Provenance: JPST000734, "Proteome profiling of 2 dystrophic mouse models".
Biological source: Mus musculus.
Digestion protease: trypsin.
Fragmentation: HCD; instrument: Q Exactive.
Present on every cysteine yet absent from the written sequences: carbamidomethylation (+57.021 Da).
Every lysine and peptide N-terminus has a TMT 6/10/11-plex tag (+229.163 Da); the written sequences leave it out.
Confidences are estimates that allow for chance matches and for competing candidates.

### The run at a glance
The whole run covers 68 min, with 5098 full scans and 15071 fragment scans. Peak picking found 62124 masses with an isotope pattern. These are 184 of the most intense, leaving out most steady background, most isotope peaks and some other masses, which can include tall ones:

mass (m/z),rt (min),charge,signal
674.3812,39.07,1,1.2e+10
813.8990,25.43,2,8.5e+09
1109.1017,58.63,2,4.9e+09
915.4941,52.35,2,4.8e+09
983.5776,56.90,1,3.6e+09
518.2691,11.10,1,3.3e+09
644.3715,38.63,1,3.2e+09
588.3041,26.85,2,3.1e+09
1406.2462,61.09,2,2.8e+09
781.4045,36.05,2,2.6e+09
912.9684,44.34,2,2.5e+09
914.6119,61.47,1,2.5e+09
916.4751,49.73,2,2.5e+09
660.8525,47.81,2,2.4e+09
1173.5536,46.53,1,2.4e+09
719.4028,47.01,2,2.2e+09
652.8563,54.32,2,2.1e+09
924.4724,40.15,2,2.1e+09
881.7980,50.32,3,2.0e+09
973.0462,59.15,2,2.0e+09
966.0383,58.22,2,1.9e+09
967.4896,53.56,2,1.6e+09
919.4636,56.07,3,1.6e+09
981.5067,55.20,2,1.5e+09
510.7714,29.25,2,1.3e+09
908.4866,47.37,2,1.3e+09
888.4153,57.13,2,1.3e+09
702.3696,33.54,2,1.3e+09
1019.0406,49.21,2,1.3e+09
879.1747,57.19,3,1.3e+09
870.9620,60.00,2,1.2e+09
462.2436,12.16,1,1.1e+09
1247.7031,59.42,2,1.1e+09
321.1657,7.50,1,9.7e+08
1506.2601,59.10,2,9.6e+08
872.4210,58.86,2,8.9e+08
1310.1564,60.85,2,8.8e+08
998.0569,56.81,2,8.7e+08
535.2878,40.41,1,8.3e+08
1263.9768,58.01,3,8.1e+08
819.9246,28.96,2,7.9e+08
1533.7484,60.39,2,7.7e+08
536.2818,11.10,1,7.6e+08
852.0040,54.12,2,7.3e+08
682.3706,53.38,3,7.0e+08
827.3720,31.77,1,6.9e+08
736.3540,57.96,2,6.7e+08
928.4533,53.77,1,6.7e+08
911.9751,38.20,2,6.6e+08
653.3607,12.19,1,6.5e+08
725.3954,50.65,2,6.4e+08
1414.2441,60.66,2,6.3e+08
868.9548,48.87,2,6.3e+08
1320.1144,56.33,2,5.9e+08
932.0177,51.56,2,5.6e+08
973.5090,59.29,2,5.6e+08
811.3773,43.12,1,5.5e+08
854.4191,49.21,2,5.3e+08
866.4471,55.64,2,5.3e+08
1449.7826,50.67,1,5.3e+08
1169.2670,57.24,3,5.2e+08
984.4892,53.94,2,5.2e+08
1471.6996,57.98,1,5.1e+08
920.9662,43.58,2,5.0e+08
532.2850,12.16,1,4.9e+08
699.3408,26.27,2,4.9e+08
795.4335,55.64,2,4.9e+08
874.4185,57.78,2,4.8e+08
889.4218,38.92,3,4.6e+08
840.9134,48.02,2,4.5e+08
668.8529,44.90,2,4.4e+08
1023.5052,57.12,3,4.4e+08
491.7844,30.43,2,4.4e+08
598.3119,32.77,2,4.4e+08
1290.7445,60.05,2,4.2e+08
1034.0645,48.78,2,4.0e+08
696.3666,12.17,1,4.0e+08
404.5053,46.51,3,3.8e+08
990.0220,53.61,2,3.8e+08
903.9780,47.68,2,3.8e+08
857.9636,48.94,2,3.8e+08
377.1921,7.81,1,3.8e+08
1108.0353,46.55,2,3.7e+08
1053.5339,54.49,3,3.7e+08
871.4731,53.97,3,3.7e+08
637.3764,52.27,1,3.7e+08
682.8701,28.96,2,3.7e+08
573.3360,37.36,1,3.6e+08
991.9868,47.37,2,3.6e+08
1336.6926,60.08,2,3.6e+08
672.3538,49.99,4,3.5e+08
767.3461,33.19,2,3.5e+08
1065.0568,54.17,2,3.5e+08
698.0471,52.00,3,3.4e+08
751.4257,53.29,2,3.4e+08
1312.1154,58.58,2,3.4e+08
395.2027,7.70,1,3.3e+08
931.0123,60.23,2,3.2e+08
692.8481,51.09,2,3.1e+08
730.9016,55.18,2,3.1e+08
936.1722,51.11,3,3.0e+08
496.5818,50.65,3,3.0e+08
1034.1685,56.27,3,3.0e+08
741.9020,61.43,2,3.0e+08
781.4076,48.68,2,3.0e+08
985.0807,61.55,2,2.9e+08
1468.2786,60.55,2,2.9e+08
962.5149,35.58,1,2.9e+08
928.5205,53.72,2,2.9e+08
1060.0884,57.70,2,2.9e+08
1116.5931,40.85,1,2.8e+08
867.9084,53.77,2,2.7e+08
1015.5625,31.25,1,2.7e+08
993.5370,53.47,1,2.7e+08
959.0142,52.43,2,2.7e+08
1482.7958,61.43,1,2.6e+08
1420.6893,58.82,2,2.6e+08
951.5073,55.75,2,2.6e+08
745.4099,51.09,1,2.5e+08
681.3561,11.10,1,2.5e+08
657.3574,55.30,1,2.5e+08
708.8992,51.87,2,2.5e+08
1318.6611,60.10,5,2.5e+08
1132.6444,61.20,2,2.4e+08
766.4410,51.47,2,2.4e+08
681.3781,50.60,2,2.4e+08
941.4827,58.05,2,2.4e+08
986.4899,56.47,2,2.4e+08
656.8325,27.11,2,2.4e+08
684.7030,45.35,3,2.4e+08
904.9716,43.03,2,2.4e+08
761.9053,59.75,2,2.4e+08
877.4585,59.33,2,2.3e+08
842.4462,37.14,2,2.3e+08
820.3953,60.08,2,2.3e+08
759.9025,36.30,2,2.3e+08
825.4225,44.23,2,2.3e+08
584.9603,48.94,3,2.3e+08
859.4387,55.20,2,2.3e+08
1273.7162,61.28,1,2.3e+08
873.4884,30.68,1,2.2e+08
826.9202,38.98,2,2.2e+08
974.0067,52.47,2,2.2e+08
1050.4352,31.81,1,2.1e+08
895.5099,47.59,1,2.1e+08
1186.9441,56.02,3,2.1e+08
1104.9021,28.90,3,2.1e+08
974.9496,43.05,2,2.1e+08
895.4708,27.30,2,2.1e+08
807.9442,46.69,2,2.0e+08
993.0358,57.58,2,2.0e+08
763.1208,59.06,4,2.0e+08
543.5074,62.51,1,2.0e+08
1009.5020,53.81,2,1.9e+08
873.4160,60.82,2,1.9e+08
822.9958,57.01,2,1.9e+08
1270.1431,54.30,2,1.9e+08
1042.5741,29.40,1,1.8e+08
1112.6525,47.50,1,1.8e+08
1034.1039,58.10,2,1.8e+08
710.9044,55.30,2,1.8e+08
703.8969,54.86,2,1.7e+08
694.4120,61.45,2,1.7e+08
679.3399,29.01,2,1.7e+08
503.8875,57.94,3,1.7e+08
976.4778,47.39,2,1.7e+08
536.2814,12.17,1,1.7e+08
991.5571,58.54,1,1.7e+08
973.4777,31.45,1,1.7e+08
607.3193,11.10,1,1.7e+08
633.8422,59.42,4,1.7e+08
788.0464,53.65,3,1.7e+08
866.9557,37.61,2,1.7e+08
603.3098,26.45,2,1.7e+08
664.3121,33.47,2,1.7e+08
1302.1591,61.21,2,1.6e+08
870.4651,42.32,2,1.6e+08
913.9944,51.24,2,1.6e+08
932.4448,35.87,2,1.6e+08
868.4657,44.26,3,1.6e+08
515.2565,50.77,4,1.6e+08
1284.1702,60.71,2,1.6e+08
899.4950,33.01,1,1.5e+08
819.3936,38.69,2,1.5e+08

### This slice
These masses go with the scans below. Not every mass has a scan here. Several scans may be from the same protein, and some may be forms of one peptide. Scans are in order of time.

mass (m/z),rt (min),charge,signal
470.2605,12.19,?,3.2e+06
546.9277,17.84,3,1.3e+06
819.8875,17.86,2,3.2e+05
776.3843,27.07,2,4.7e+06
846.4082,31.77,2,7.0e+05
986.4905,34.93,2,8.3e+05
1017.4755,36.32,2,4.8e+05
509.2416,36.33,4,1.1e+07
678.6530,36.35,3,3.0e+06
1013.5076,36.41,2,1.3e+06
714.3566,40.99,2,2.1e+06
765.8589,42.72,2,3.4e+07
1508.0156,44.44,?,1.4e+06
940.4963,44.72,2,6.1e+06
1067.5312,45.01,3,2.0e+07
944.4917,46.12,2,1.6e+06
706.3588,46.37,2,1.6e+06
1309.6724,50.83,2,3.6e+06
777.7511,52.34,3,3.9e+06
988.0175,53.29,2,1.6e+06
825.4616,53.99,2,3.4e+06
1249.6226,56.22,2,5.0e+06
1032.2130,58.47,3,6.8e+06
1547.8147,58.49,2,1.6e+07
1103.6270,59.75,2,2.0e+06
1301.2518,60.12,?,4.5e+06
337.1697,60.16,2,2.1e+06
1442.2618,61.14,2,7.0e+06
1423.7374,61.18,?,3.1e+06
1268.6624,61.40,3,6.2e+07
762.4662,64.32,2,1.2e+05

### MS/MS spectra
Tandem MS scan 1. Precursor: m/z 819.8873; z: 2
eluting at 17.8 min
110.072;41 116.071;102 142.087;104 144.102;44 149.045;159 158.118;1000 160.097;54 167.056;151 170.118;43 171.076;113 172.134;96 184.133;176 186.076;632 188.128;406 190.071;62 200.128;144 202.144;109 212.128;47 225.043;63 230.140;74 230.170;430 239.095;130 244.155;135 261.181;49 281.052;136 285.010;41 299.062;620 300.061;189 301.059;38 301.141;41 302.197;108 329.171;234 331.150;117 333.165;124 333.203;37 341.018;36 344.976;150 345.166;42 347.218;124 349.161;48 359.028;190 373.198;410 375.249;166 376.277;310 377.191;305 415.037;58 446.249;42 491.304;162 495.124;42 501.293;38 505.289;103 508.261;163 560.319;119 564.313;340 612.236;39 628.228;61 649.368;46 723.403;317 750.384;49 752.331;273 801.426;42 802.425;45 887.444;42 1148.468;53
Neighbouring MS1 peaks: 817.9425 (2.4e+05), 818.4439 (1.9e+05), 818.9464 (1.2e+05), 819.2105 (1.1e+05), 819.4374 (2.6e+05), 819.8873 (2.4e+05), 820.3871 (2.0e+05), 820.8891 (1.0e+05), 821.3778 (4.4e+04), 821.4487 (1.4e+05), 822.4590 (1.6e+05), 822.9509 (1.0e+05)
Annotation: 376.277: y1 +K, 491.304: y2 +D, 750.384: y5 +SGD, 887.444: y6 +H, 508.261: b2 +YD, 752.331: b4 +ED, 1148.468: b8, 110.072: Imm-H, 230.170: intact tag
Call: YDEDHSGDDK - probable

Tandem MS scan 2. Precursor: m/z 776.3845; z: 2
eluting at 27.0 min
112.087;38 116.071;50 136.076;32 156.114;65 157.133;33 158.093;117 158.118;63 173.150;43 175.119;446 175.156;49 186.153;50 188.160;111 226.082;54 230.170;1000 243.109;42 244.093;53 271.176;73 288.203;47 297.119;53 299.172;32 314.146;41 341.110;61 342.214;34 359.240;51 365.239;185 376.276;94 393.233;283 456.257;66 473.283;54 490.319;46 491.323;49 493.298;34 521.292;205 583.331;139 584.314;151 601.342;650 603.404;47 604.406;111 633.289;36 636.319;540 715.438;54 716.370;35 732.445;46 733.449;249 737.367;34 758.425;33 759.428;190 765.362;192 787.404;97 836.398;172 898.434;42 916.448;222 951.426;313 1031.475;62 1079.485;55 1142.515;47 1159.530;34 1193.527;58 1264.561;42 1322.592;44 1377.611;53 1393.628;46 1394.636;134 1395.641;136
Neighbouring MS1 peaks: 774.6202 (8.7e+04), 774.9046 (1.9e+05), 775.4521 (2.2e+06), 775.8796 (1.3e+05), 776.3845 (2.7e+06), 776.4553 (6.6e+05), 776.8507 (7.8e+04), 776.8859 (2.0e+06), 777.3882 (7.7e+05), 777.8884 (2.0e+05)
Annotation: 175.119: y1 +R, 288.203: y2 +L, 359.240: y3 +A, 473.283: y4 +N, 601.342: y5 +Q, 716.370: y6 +D, 787.404: y7 +A, 916.448: y8 +E, 1031.475: y9 +D, 1159.530: y10 +Q, 393.233: b1 +Y, 521.292: b2 +Q, 636.319: b3 +D, 765.362: b4 +E, 836.398: b5 +A, 951.426: b6 +D, 1079.485: b7 +Q, 1193.527: b8 +N, 1264.561: b9 +A, 158.093: y1-17, 271.176: y2-17, 342.214: y3-17, 456.257: y4-17, 584.314: y5-17, 898.434: y8-18, 1142.515: y10-17, 365.239: a1, 493.298: a2, 737.367: a4, 243.109: int(QN), 244.093: int(QD), 299.172: int(NAL), 314.146: int(QNA), 112.087: Imm-R-17, 136.076: Imm-Y, 230.170: intact tag
Call: YQDEADQNALR - secure

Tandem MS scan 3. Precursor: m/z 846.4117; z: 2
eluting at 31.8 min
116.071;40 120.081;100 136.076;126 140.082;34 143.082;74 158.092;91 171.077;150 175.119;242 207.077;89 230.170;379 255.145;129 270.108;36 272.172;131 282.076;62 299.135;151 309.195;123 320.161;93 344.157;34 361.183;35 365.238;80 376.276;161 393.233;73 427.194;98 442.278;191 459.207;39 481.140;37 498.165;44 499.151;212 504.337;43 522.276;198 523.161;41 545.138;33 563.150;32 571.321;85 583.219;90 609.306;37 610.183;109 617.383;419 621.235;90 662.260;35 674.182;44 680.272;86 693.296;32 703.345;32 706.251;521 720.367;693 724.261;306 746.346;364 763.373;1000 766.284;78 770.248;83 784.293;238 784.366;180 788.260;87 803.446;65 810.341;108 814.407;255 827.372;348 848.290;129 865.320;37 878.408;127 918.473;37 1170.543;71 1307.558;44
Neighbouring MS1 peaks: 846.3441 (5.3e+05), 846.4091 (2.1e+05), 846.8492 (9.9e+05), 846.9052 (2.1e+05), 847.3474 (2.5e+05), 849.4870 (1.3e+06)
Annotation: 175.119: y1 +R, 272.172: y2 +P, 442.278: y4 +GI, 571.321: y5 +E, 814.407: y8 +GGE, 1170.543: y12, 393.233: b1 +Y, 522.276: b2 +E, 609.306: b3 +S, 878.408: b6 +GPD, 1307.558: b11, 158.092: y1-17, 255.145: y2-17, 365.238: a1, 270.108: int(GPD), 136.076: Imm-Y, 230.170: intact tag
Call: YESGPDGGEEGIPR - secure

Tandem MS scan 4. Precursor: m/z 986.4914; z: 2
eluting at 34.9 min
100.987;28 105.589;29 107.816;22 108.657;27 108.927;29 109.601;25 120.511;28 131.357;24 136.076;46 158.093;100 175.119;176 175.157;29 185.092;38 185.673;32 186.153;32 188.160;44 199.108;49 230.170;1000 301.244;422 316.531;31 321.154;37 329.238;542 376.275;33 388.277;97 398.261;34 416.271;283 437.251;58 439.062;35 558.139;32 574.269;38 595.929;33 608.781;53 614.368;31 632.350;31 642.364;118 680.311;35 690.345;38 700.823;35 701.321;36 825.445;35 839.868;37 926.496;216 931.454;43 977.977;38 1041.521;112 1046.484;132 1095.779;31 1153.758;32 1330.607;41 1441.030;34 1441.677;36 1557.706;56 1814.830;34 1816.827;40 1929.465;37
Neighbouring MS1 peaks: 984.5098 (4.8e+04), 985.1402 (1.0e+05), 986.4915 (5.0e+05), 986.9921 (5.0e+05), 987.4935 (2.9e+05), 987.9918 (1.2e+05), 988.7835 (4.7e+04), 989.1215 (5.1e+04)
Annotation: 175.119: y1 +R, 437.251: y3 +VY, 825.445: y7, 926.496: y8 +T, 1041.521: y9 +D, 1330.607: y12 +SSD, 329.238: b1 +V, 416.271: b2 +S, 642.364: b4 +PE, 931.454: b7 +SSD, 1046.484: b8 +D, 158.093: y1-17, 321.154: y2-17, 398.261: b2-18, 301.244: a1, 388.277: a2, 614.368: a4, 977.977: parent-17^2+, 185.092: int(SP), 136.076: Imm-Y, 230.170: intact tag
Call: VSPESSDDTSTTVVYR - secure

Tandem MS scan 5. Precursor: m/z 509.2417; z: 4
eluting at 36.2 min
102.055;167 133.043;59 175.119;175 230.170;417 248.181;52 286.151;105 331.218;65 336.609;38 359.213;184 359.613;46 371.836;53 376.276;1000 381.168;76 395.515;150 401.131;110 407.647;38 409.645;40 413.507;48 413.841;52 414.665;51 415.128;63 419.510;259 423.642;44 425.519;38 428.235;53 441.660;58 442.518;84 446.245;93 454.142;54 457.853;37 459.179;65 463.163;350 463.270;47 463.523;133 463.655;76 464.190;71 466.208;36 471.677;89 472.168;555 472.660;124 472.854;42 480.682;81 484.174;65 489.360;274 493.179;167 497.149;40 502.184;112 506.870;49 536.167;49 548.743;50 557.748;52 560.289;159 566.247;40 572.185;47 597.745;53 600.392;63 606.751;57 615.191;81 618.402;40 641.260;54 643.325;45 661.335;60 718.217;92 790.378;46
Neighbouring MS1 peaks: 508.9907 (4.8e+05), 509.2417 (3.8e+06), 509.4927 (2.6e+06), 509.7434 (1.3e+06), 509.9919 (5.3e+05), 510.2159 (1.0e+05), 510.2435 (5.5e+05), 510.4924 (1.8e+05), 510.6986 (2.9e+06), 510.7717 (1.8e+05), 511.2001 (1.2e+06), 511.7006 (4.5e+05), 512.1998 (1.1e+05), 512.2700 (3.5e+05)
Annotation: 376.276: y1 +K, 489.360: y2 +I, 618.402: y3 +E, 466.208: y5^2+ +D[Cation:Ca]C, 566.247: y7^2+ +AE, 359.213: b1 +E, 446.245: b2 +S, 560.289: b3 +N, 661.335: b4 +T, 790.378: b5 +E, 600.392: y3-18, 428.235: b2-18, 643.325: b4-18, 331.218: a1, 102.055: Imm-E, 133.043: Imm-C(cam), 230.170: intact tag
Call: ESNTELAEDCEIK with a calcium ion in place of two protons (+37.947 Da); the site is not settled - probable

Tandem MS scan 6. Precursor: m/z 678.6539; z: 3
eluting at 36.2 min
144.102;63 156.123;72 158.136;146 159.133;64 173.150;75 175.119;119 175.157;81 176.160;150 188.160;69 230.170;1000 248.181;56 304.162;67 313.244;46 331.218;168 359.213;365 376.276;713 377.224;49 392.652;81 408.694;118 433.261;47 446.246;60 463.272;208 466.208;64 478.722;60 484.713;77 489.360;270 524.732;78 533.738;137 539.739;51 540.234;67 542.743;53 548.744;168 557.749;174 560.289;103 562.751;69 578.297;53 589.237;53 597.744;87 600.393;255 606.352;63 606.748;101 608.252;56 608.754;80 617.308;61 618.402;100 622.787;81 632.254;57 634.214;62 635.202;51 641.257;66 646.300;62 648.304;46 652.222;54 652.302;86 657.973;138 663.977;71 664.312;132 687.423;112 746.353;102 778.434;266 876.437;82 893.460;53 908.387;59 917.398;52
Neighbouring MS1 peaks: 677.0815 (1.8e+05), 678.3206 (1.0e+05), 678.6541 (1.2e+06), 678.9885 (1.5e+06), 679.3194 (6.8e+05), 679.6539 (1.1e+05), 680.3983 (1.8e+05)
The same neutral mass as scan 5, at another charge and at about the same time. Recurring here: scan 5's b1, b2, b3, y1, y2, y3 and y5^2+.
Annotation: 376.276: y1 +K, 489.360: y2 +I, 618.402: y3 +E, 778.434: y4 +C, 466.208: y5^2+ +D[Cation:Ca], 622.787: y8^2+ +LAE, 359.213: b1 +E, 446.246: b2 +S, 560.289: b3 +N, 600.393: y3-18, 331.218: a1, 230.170: intact tag
Call: ESNTELAEDCEIK with a calcium ion in place of two protons (+37.947 Da) (unlocalised) - probable

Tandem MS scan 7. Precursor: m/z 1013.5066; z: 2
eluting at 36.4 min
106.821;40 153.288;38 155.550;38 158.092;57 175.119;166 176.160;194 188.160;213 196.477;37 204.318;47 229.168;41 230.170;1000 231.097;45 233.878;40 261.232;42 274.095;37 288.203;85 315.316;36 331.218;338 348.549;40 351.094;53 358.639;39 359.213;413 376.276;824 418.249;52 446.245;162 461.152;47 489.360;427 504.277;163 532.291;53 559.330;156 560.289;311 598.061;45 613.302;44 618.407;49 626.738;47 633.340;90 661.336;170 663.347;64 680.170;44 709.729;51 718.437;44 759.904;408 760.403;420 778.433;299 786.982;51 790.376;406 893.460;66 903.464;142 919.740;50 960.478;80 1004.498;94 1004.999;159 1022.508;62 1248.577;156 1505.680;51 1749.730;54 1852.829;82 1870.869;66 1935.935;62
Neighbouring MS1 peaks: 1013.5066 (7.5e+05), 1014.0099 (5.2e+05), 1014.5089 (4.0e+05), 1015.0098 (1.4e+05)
Annotation: 376.276: y1 +K, 489.360: y2 +I, 618.407: y3 +E, 778.433: y4 +C, 893.460: y5 +D, 1022.508: y6 +E, 359.213: b1 +E, 446.245: b2 +S, 560.289: b3 +N, 661.336: b4 +T, 790.376: b5 +E, 903.464: b6 +L, 1248.577: b9 +TED, 331.218: a1, 418.249: a2, 532.291: a3, 633.340: a4, 1004.999: parent-17^2+, 231.097: int(TE), 230.170: intact tag
Call: ESNTELTEDCEIK - secure

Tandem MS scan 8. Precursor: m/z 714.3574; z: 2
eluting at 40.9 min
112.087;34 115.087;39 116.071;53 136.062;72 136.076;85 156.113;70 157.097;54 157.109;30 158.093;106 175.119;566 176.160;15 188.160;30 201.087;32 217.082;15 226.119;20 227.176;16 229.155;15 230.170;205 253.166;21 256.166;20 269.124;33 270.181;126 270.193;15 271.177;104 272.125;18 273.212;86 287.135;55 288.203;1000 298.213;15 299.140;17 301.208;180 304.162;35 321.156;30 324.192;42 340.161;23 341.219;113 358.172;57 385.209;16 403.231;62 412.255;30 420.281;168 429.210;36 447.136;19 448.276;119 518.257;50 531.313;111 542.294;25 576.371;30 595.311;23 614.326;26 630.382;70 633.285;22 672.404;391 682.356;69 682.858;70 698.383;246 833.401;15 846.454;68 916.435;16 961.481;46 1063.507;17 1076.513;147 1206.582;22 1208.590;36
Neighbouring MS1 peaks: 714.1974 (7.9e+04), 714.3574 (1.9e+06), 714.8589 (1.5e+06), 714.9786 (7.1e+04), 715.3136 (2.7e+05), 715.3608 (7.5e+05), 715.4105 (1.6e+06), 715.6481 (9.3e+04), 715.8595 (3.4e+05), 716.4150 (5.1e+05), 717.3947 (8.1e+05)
Annotation: 175.119: y1 +R, 288.203: y2 +I, 403.231: y3 +D, 518.257: y4 +D, 633.285: y5 +D, 833.401: y7 +VT, 301.208: b1 +A, 448.276: b2 +F, 595.311: b3 +M[Oxidation], 157.109: y1-18, 158.093: y1-17, 270.193: y2-18, 271.177: y2-17, 916.435: y8-64, 1063.507: y9-64, 531.313: b3-64, 630.382: b4-64, 846.454: b6-64, 961.481: b7-64, 1076.513: b8-64, 273.212: a1, 420.281: a2, 682.356: parent-64^2+, 217.082: int(TD), 447.136: int(TDDD), 112.087: Imm-R-17, 230.170: intact tag, 682.858: parent-64^2+ iso1
Call: AFM[Oxidation]VTDDDIR - secure

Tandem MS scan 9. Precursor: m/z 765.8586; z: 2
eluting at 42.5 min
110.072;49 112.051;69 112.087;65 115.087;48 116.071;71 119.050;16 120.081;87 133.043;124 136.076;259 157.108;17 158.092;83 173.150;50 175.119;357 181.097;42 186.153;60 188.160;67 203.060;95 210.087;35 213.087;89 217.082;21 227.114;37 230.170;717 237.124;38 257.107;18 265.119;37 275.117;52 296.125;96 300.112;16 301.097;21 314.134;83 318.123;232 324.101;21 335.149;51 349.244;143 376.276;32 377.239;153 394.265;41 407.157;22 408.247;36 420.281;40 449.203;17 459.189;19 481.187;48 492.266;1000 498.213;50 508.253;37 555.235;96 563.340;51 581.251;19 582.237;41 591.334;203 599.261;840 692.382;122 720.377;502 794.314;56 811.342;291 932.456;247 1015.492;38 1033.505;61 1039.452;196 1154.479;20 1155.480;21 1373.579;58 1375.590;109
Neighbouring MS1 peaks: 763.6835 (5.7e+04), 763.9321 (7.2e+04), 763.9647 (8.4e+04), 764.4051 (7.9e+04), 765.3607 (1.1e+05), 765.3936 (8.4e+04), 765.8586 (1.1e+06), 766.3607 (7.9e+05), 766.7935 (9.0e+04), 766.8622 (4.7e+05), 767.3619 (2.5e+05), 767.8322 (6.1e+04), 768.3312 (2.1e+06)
Annotation: 175.119: y1 +R, 335.149: y2 +C, 498.213: y3 +Y, 599.261: y4 +T, 811.342: y6 +PD, 1039.452: y8 +VE, 1154.479: y9 +D, 377.239: b1 +F, 492.266: b2 +D, 591.334: b3 +V, 720.377: b4 +E, 932.456: b6 +PD, 1033.505: b7 +T, 157.108: y1-18, 158.092: y1-17, 318.123: y2-17, 481.187: y3-17, 581.251: y4-18, 582.237: y4-17, 794.314: y6-17, 1015.492: b7-18, 349.244: a1, 563.340: a3, 692.382: a4, 213.087: int(PD), 217.082: int(DT), 237.124: int(TY-28), 265.119: int(TY), 296.125: int(PDT-18), 314.134: int(PDT), 324.101: int(YC), 112.087: Imm-R-17, 120.081: Imm-F, 133.043: Imm-C(cam), 136.076: Imm-Y, 230.170: intact tag, 1155.480: y9 iso1
Call: FDVEPDTYCR - secure

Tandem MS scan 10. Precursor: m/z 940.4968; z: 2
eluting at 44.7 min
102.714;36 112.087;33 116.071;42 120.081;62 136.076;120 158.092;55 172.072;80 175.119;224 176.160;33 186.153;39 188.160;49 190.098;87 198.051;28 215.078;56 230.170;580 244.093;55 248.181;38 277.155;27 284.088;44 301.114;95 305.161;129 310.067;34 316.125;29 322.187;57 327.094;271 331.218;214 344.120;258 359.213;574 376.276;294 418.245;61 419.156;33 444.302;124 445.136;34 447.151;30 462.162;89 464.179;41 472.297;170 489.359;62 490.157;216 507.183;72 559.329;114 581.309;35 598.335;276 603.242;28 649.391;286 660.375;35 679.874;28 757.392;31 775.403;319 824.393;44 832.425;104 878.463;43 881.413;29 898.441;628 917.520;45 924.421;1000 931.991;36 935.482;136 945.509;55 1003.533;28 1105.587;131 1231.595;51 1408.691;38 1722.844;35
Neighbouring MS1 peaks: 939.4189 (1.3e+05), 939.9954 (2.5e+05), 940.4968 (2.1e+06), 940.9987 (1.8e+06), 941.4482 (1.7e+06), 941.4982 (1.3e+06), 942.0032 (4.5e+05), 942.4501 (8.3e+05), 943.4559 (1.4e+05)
Annotation: 376.276: y1 +K, 489.359: y2 +L, 649.391: y3 +C, 878.463: y6 +GGD, 935.482: y7 +G, 1105.587: y9 +GL, 1408.691: y12 +STD, 359.213: b1 +E, 472.297: b2 +I, 559.329: b3 +S, 660.375: b4 +T, 775.403: b5 +D, 832.425: b6 +G, 945.509: b7 +L, 1231.595: b11, 757.392: b5-18, 331.218: a1, 444.302: a2, 917.520: a7, 931.991: parent-17^2+, 172.072: int(GGG), 230.170: intact tag
Call: EISTDGLGGGDCLK - secure

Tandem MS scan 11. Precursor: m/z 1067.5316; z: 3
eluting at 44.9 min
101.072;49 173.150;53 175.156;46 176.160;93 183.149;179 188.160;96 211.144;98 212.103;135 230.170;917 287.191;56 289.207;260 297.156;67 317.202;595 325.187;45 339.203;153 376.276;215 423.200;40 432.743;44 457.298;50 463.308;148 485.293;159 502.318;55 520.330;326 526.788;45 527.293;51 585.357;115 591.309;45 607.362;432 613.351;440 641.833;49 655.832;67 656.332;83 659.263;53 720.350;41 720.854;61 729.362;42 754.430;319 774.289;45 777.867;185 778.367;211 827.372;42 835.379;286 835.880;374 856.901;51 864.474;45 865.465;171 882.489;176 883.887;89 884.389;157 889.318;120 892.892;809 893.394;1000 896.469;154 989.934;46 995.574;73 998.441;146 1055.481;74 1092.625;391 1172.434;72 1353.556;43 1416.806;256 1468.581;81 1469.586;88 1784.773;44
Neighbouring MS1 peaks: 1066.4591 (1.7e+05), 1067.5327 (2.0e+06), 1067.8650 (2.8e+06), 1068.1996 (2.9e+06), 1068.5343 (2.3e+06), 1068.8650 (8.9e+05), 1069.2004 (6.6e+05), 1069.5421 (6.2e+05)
Annotation: 376.276: y1 +K, 463.308: y2 +S, 520.330: y3 +G, 607.362: y4 +S, 754.430: y5 +F, 882.489: y6 +Q, 995.574: y7 +I, 1092.625: y8 +P, 1416.806: y11 +PNL, 317.202: b1 +S, 485.293: b3 +PA, 613.351: b4 +Q, 896.469: b7 +PAD, 526.788: b8^2+ +R, 591.309: b9^2+ +E, 655.832: b10^2+ +E, 720.350: b11^2+ +E, 777.867: b12^2+ +D, 835.379: b13^2+ +D, 1784.773: b14 +D, 892.892: b14^2+, 998.441: b16^2+ +PN, 502.318: y3-18, 864.474: y6-18, 865.465: y6-17, 432.743: y6-18^2+, 883.887: b14-18^2+, 989.934: b16-17^2+, 289.207: a1, 457.298: a3, 585.357: a4, 183.149: int(LP-28), 211.144: int(LP), 212.103: int(PN), 297.156: int(PAQ), 325.187: int(PNL), 339.203: int(PIQ), 101.072: Imm-Q, 230.170: intact tag, 527.293: b8^2+ iso1, 656.332: b10^2+ iso1, 720.854: b11^2+ iso1, 778.367: b12^2+ iso1, 835.880: b13^2+ iso1, 884.389: b14-18^2+ iso1, 893.394: b14^2+ iso1
Call: SPAQPADREEEDDDPNLPIQFSGSK - secure

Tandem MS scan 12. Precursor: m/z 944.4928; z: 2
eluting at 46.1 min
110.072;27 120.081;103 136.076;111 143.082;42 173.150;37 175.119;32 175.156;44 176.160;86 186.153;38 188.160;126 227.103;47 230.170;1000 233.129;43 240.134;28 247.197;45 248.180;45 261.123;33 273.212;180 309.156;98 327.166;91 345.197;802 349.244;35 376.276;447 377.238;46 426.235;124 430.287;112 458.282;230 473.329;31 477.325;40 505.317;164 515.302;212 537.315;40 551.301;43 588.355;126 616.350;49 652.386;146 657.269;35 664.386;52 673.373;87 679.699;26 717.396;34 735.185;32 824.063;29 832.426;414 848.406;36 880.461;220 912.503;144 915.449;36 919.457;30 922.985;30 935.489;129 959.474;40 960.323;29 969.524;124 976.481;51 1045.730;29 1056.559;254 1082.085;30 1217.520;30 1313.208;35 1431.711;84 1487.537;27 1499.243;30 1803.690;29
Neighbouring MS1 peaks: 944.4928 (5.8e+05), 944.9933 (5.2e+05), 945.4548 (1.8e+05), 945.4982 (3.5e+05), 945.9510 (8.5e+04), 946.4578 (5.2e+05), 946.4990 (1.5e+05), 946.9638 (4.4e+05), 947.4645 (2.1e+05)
Annotation: 376.276: y1 +K, 505.317: y2 +E, 652.386: y3 +F, 912.503: y5 +PY, 969.524: y6 +G, 1056.559: y7 +S, 345.197: b1 +D, 458.282: b2 +L, 515.302: b3 +G, 616.350: b4 +T, 717.396: b5 +T, 832.426: b6 +D, 919.457: b7 +S, 976.481: b8 +G, 430.287: a2, 588.355: a4, 935.489: parent-18^2+, 233.129: int(PY-28), 261.123: int(PY), 120.081: Imm-F, 136.076: Imm-Y, 230.170: intact tag
Call: DLGTTDSGPYFEK - secure

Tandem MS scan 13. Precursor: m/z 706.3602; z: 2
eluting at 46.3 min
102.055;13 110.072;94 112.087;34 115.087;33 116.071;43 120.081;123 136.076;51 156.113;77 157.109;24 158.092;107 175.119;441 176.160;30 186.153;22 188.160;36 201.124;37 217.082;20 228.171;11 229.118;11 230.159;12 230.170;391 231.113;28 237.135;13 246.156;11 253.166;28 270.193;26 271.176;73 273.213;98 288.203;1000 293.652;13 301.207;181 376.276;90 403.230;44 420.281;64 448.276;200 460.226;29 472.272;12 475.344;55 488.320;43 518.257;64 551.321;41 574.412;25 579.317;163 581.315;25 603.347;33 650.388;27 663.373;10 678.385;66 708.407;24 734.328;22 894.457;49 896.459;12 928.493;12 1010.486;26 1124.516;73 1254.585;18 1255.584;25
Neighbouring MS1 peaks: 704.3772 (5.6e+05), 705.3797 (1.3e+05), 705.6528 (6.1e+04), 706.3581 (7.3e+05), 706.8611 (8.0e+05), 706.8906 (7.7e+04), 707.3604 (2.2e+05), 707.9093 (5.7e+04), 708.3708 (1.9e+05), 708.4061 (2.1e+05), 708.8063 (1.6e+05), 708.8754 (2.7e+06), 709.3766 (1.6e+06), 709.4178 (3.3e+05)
Compared with scan 8, the neutral mass is about 15.99 Da lighter. The peaks in common include that scan's b1, b2, y1, y2, y3 and y4. Shifted by that mass: scan 8's b3 to 579.317.
Annotation: 175.119: y1 +R, 288.203: y2 +I, 403.230: y3 +D, 518.257: y4 +D, 734.328: y6 +TD, 301.207: b1 +A, 448.276: b2 +F, 579.317: b3 +M, 678.385: b4 +V, 894.457: b6 +TD, 1124.516: b8 +DD, 157.109: y1-18, 158.092: y1-17, 270.193: y2-18, 271.176: y2-17, 273.213: a1, 420.281: a2, 551.321: a3, 650.388: a4, 201.124: int(VT), 217.082: int(TD), 229.118: int(DI), 112.087: Imm-R-17, 120.081: Imm-F, 230.170: intact tag
Call: AFMVTDDDIR - secure

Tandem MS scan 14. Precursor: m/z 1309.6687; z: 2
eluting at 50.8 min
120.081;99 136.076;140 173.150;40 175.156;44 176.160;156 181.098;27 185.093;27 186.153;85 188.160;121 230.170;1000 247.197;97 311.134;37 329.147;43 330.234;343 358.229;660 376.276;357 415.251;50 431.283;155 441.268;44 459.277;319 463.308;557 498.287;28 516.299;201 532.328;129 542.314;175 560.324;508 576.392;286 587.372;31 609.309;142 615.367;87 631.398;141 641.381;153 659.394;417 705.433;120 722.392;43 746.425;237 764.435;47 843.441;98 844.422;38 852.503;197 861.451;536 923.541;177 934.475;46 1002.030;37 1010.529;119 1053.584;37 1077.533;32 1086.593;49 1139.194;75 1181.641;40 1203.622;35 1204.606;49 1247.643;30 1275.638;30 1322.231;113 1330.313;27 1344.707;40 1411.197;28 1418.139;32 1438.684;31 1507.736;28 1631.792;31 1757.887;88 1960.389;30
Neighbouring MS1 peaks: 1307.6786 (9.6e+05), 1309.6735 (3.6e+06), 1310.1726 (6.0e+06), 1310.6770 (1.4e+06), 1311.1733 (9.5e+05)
Annotation: 376.276: y1 +K, 463.308: y2 +S, 576.392: y3 +I, 705.433: y4 +E, 852.503: y5 +F, 923.541: y6 +A, 1757.887: y13, 358.229: b1 +Q, 459.277: b2 +T, 560.324: b3 +T, 659.394: b4 +V, 746.425: b5 +S, 861.451: b6 +N[Deamidated], 1204.606: b9 +SQQ, 1275.638: b10 +A, 441.268: b2-18, 542.314: b3-18, 641.381: b4-18, 843.441: b6-18, 844.422: b6-17, 330.234: a1, 431.283: a2, 532.328: a3, 631.398: a4, 1247.643: a10, 311.134: int(QEA-18), 329.147: int(QEA), 120.081: Imm-F, 136.076: Imm-Y, 230.170: intact tag
Call: QTTVSN[Deamidated]SQQAYQEAFEISK - secure

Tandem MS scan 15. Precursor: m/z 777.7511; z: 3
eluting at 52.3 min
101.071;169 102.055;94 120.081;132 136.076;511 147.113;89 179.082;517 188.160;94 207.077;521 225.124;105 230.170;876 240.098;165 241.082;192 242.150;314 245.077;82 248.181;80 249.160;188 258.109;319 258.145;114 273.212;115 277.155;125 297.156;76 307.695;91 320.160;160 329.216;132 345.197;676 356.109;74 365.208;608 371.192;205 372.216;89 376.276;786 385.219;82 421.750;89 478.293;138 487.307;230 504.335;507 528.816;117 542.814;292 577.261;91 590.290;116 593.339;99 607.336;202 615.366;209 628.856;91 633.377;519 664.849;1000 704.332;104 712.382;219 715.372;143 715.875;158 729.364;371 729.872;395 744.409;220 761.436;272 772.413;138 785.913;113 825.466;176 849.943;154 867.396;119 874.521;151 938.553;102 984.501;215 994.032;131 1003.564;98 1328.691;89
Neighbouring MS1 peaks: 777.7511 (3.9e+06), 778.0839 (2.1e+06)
Annotation: 376.276: y1 +K, 504.335: y2 +Q, 633.377: y3 +E, 761.436: y4 +Q, 874.521: y5 +L, 1003.564: y6 +E, 994.032: y14^2+, 345.197: b1 +D, 307.695: b3^2+ +IR, 365.208: b4^2+ +D, 421.750: b5^2+ +L, 478.293: b6^2+ +L, 542.814: b7^2+ +E, 607.336: b8^2+ +E, 1328.691: b9 +D, 664.849: b9^2+, 729.364: b10^2+ +E, 785.913: b11^2+ +L, 849.943: b12^2+ +Q, 487.307: y2-17, 615.366: y3-18, 744.409: y4-17, 372.216: y4-18^2+, 712.382: b4-17, 825.466: b5-17, 938.553: b6-17, 240.098: int(QE-18), 242.150: int(LQ), 245.077: int(ED), 258.109: int(QE), 371.192: int(ELQ), 385.219: int(IRD), 101.071: Imm-Q, 102.055: Imm-E, 230.170: intact tag, 729.872: b10^2+ iso1
Call: DIRDLLEEDELQEQK - secure

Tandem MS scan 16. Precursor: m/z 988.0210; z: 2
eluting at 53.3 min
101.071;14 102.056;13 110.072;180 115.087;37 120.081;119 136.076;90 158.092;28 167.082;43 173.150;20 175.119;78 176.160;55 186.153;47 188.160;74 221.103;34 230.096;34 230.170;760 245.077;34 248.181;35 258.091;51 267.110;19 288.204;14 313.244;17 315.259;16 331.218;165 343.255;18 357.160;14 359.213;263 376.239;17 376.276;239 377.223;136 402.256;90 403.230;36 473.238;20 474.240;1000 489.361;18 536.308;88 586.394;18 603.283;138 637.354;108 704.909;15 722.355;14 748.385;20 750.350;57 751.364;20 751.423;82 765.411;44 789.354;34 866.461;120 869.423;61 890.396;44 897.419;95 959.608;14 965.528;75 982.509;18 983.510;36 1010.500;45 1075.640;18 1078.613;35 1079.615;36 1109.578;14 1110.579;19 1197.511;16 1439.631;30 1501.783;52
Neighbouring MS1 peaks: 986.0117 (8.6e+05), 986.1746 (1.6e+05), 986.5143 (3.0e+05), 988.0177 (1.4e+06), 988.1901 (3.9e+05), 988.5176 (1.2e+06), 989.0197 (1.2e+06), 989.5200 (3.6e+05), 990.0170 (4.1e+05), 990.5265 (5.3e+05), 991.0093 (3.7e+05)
Annotation: 376.276: y1 +K, 536.308: y2 +C, 637.354: y3 +T, 765.411: y4 +Q, 866.461: y5 +T, 965.528: y6 +V, 1078.613: y7 +I, 1501.783: y10 +EFF, 359.213: b1 +E, 474.240: b2 +N[Deamidated], 603.283: b3 +E, 750.350: b4 +F, 897.419: b5 +F, 1010.500: b6 +I, 1109.578: b7 +V, 748.385: y4-17, 331.218: a1, 722.355: a4, 869.423: a5, 982.509: a6, 245.077: int(N[Deamidated]E), 101.071: Imm-Q, 102.056: Imm-E, 120.081: Imm-F, 230.170: intact tag, 1079.615: y7 iso1, 1110.579: b7 iso1
Call: EN[Deamidated]EFFIVTQTCK - secure

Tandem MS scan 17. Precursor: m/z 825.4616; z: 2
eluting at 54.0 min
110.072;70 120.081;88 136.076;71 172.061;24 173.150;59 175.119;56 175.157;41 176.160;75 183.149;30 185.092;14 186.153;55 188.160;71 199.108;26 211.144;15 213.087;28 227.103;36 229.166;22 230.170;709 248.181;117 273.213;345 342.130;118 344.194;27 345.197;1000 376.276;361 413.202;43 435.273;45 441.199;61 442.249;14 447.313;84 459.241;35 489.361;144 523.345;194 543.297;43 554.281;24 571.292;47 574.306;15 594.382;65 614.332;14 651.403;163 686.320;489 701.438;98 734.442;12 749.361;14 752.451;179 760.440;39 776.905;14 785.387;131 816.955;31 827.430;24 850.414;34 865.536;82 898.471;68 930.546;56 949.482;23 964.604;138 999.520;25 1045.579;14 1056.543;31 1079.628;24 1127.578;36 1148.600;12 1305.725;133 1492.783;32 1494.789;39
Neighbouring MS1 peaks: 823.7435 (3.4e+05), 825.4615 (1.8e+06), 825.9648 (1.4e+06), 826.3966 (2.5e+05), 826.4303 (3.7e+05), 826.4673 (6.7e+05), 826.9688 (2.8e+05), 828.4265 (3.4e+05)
Annotation: 376.276: y1 +K, 523.345: y2 +F, 594.382: y3 +A, 651.403: y4 +G, 752.451: y5 +T, 865.536: y6 +I, 964.604: y7 +V, 1079.628: y8 +D, 1305.725: y10 +PE, 345.197: b1 +D, 442.249: b2 +P, 571.292: b3 +E, 686.320: b4 +D, 785.387: b5 +V, 898.471: b6 +I, 999.520: b7 +T, 1056.543: b8 +G, 1127.578: b9 +A, 734.442: y5-18, 543.297: a3, 816.955: parent-17^2+, 199.108: int(PE-28), 227.103: int(PE), 342.130: int(PED), 441.199: int(PEDV), 554.281: int(PEDVI), 120.081: Imm-F, 230.170: intact tag
Call: DPEDVITGAFK - secure

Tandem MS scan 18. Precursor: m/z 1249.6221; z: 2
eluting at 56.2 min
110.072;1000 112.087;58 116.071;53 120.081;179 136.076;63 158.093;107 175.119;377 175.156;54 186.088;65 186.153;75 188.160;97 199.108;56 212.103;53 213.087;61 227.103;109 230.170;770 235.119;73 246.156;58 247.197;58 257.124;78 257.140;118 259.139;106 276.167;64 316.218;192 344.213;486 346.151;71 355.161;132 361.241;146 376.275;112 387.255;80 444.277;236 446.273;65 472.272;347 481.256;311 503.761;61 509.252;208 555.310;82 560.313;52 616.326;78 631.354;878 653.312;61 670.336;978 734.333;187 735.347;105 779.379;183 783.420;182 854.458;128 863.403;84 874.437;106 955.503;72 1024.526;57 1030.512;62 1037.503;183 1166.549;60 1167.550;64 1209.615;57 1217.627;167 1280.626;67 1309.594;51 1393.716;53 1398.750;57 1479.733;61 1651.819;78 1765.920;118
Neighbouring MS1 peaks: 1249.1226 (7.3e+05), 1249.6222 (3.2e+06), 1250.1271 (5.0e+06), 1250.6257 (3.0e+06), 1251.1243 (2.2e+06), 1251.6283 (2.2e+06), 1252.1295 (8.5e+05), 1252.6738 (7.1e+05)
Annotation: 175.119: y1 +R, 276.167: y2 +T, 446.273: y4 +AV, 560.313: y5 +N, 631.354: y6 +A, 874.437: y9 +GAD, 1037.503: y10 +Y, 1166.549: y11 +E, 1479.733: y14 +SLL, 1651.819: y16 +AT, 344.213: b1 +N, 472.272: b2 +Q, 734.333: b4 +M[Oxidation]D, 158.093: y1-17, 259.139: y2-17, 555.310: b3-64, 670.336: b4-64, 783.420: b5-64, 854.458: b6-64, 955.503: b7-64, 316.218: a1, 444.277: a2, 1217.627: parent-64^2+, 257.124: int(ANA), 112.087: Imm-R-17, 136.076: Imm-Y, 230.170: intact tag, 1167.550: y11 iso1
Call: NQM[Oxidation]DIATSLLEYGADANAVTR - secure

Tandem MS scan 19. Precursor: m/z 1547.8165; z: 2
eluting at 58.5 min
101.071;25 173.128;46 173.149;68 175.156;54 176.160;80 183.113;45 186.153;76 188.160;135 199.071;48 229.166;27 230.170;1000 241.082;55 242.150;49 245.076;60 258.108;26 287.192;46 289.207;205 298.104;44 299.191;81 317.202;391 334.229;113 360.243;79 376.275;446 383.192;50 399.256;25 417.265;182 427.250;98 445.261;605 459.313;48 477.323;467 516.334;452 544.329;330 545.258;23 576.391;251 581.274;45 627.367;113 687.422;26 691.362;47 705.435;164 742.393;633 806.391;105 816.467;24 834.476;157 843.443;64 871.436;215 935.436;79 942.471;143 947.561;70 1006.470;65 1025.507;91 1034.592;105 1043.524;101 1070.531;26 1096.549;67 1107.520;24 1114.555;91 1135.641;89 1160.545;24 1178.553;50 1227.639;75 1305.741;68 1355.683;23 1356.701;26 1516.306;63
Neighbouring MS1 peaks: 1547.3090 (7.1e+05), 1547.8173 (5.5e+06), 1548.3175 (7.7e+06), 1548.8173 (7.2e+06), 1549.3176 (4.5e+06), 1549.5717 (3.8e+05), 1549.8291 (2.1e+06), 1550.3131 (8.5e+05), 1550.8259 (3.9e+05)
Annotation: 376.275: y1 +K, 477.323: y2 +T, 576.391: y3 +V, 705.435: y4 +E, 834.476: y5 +E, 947.561: y6 +I, 1034.592: y7 +S, 1135.641: y8 +T, 1305.741: y10 +GL, 317.202: b1 +S, 445.261: b2 +Q, 544.329: b3 +V, 691.362: b4 +M[Oxidation], 806.391: b5 +D, 935.436: b6 +E, 1006.470: b7 +A, 1107.520: b8 +T, 1178.553: b9 +A, 459.313: y2-18, 687.422: y4-18, 816.467: y5-18, 427.250: b2-18, 627.367: b4-64, 742.393: b5-64, 871.436: b6-64, 942.471: b7-64, 1043.524: b8-64, 1114.555: b9-64, 1160.545: b9-18, 1227.639: b10-64, 289.207: a1, 417.265: a2, 516.334: a3, 242.150: int(LQ), 245.076: int(DE), 258.108: int(QE), 101.071: Imm-Q, 230.170: intact tag
Call: SQVM[Oxidation]DEATALQLQEGLTSIEEVTK - secure

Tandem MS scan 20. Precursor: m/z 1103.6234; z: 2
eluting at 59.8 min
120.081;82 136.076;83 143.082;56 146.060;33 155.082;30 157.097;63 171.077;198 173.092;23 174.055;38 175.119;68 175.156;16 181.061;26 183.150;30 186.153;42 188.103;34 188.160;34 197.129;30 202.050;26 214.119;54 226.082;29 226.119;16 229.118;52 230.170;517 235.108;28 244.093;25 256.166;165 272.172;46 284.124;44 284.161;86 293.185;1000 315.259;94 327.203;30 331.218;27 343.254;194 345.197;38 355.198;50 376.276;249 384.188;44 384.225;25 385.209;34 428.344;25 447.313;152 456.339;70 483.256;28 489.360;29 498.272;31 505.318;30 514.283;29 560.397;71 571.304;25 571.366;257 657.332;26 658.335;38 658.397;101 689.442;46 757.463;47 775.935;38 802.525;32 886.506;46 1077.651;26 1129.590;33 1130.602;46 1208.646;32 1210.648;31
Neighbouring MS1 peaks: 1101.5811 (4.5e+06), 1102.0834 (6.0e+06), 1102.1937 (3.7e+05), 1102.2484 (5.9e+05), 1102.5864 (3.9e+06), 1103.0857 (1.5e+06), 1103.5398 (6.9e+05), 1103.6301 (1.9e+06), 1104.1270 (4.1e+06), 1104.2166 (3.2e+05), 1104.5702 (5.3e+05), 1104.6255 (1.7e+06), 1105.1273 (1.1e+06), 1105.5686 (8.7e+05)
Annotation: 376.276: y1 +K, 447.313: y2 +A, 560.397: y3 +I, 689.442: y4 +E, 802.525: y5 +L, 1077.651: y7 +FQ, 343.254: b1 +L, 456.339: b2 +L, 571.366: b3 +D, 658.397: b4 +S, 757.463: b5 +V, 886.506: b6 +E, 1129.590: b8 +QD, 315.259: a1, 428.344: a2, 120.081: Imm-F, 230.170: intact tag
Call: LLDSVEQDFQLEIAK - secure

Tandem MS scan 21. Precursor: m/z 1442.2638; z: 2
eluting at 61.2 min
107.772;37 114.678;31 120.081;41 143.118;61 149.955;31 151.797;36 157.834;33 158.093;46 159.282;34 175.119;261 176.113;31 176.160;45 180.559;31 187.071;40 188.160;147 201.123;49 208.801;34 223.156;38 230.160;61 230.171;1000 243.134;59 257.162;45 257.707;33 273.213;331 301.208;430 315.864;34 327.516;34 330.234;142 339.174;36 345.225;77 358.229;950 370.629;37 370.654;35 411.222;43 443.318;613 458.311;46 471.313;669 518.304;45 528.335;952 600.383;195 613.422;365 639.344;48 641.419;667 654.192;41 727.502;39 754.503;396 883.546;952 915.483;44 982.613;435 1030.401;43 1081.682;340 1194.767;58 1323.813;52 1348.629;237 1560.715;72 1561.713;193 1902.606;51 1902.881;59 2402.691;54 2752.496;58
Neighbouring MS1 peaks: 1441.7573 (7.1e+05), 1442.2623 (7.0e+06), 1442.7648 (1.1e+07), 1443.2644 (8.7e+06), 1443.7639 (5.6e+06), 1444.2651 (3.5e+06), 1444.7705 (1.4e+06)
Annotation: 175.119: y1 +R, 345.225: y3 +AV, 458.311: y4 +L, 600.383: y6 +AA, 915.483: y9 +GEE, 1348.629: y12 +LCC, 1560.715: y14 +PD, 301.208: b1 +A, 358.229: b2 +G, 471.313: b3 +I, 528.335: b4 +G, 641.419: b5 +L, 754.503: b6 +L, 883.546: b7 +E, 982.613: b8 +V, 1081.682: b9 +V, 1194.767: b10 +L, 1323.813: b11 +E, 158.093: y1-17, 257.162: y2-17, 273.213: a1, 330.234: a2, 443.318: a3, 613.422: a5, 187.071: int(GE), 243.134: int(LE), 230.171: intact tag
Call: AGIGLLEVVLEPDLCCGEEAALAVR - secure

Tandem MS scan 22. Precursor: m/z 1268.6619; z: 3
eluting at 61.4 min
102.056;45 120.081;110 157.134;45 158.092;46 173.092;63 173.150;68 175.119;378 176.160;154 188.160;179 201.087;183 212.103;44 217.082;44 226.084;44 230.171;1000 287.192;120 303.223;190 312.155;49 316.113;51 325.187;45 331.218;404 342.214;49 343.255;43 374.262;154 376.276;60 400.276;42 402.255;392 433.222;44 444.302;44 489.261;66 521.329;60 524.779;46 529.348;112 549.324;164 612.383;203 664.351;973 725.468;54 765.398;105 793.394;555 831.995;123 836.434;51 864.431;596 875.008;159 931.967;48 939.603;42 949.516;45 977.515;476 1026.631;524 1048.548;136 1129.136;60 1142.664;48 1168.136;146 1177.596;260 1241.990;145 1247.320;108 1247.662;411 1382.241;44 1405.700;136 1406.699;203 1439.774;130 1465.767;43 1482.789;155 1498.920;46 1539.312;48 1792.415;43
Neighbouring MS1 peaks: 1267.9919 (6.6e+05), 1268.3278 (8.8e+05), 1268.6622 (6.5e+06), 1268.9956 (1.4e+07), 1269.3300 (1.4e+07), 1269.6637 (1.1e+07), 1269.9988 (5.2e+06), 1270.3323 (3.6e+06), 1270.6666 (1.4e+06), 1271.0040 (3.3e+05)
Annotation: 175.119: y1 +R, 529.348: y4 +QLL, 331.218: b1 +T, 402.255: b2 +A, 549.324: b3 +F, 664.351: b4 +D, 793.394: b5 +E, 864.431: b6 +A, 977.515: b7 +I, 1048.548: b8 +A, 1177.596: b9 +E, 1405.700: b11 +LD, 158.092: y1-17, 612.383: y5-64, 725.468: y6-64, 939.603: y8-64, 1026.631: y9-64, 1498.920: y11-64, 303.223: a1, 374.262: a2, 521.329: a3, 765.398: a5, 836.434: a6, 949.516: a7, 173.092: int(EA-28), 201.087: int(EA), 217.082: int(DT), 316.113: int(DEA), 102.056: Imm-E, 120.081: Imm-F, 230.171: intact tag, 1406.699: b11 iso1
Call: TAFDEAIAELDTLNEESYKDSTLIM[Oxidation]QLLR - probable

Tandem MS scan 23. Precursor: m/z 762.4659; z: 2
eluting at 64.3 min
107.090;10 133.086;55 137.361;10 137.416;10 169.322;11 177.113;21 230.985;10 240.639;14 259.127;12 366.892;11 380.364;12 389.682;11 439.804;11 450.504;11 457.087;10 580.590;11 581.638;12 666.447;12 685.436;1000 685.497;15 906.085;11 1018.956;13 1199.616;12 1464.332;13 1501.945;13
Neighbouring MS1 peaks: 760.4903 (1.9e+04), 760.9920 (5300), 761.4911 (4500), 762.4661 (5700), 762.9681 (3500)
Annotation: 685.436: y6
Call: LGERGPQILGVR - uncertain

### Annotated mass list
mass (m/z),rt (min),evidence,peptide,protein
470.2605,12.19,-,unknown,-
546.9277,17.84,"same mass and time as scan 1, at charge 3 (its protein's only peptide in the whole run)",YDEDHSGDDK,Ubr4 (rests on one peptide)
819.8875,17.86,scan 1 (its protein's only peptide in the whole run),YDEDHSGDDK,Ubr4 (rests on one peptide)
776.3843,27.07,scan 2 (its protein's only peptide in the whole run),YQDEADQNALR,Gtf3c1 (rests on one peptide)
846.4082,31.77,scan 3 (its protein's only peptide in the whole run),YESGPDGGEEGIPR,a variant or close relative of Klc1 (rests on one peptide)
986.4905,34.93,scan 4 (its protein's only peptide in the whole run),VSPESSDDTSTTVVYR,Gls (rests on one peptide)
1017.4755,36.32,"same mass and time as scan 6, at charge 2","ESNTELAEDCEIK and a calcium ion in place of two protons (+37.947 Da), position not fixed by the fragments",Kng1
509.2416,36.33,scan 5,ESNTELAEDCEIK + a calcium ion in place of two protons (+37.947 Da) (site open),Kng1
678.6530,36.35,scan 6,ESNTELAEDCEIK with a calcium ion in place of two protons (+37.947 Da); the site is not settled,Kng1
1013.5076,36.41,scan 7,ESNTELTEDCEIK,a variant or close relative of Kng1
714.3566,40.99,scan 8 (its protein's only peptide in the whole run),AFM[Oxidation]VTDDDIR,Mbd3 (rests on one peptide)
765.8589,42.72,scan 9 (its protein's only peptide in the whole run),FDVEPDTYCR,Pcolce (rests on one peptide)
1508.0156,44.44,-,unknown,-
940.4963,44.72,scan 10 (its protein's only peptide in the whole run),EISTDGLGGGDCLK,Agpat1 (rests on one peptide)
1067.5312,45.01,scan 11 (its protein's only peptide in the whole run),SPAQPADREEEDDDPNLPIQFSGSK,Uqcc4 (rests on one peptide)
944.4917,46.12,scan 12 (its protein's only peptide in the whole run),DLGTTDSGPYFEK,Tnrc6b (rests on one peptide)
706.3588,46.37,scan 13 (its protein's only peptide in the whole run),AFMVTDDDIR,Mbd3 (rests on one peptide)
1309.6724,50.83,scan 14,QTTVSN[Deamidated]SQQAYQEAFEISK,Ywhab
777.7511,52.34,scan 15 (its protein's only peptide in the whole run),DIRDLLEEDELQEQK,Ptpn23 (rests on one peptide)
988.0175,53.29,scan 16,EN[Deamidated]EFFIVTQTCK,Kng1
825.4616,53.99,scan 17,DPEDVITGAFK,Myl11
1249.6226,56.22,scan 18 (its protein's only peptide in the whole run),NQM[Oxidation]DIATSLLEYGADANAVTR,Ank3 (rests on one peptide)
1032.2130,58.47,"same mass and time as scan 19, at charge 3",SQVM[Oxidation]DEATALQLQEGLTSIEEVTK,Plec
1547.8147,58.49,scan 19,SQVM[Oxidation]DEATALQLQEGLTSIEEVTK,Plec
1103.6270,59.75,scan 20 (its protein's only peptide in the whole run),LLDSVEQDFQLEIAK,Twf2 (rests on one peptide)
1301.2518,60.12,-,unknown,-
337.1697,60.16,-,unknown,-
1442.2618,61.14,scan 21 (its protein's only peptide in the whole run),AGIGLLEVVLEPDLCCGEEAALAVR,Gatb (rests on one peptide)
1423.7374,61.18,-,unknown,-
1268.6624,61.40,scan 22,TAFDEAIAELDTLNEESYKDSTLIM[Oxidation]QLLR,Ywhab
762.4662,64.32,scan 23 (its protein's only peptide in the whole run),LGERGPQILGVR (uncertain),"Adamtsl3, if the peptide is right (rests on one peptide)"

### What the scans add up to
- Scans 5, 6, 7 and 16: 3 peptides of Kininogen-1 (Kng1, O08677) or of its close relatives.
- Scans 14 and 22: 2 peptides of 14-3-3 protein beta/alpha (Ywhab, Q9CQV8). These scans cover residues 141-159 and 196-224 of its 246 residues.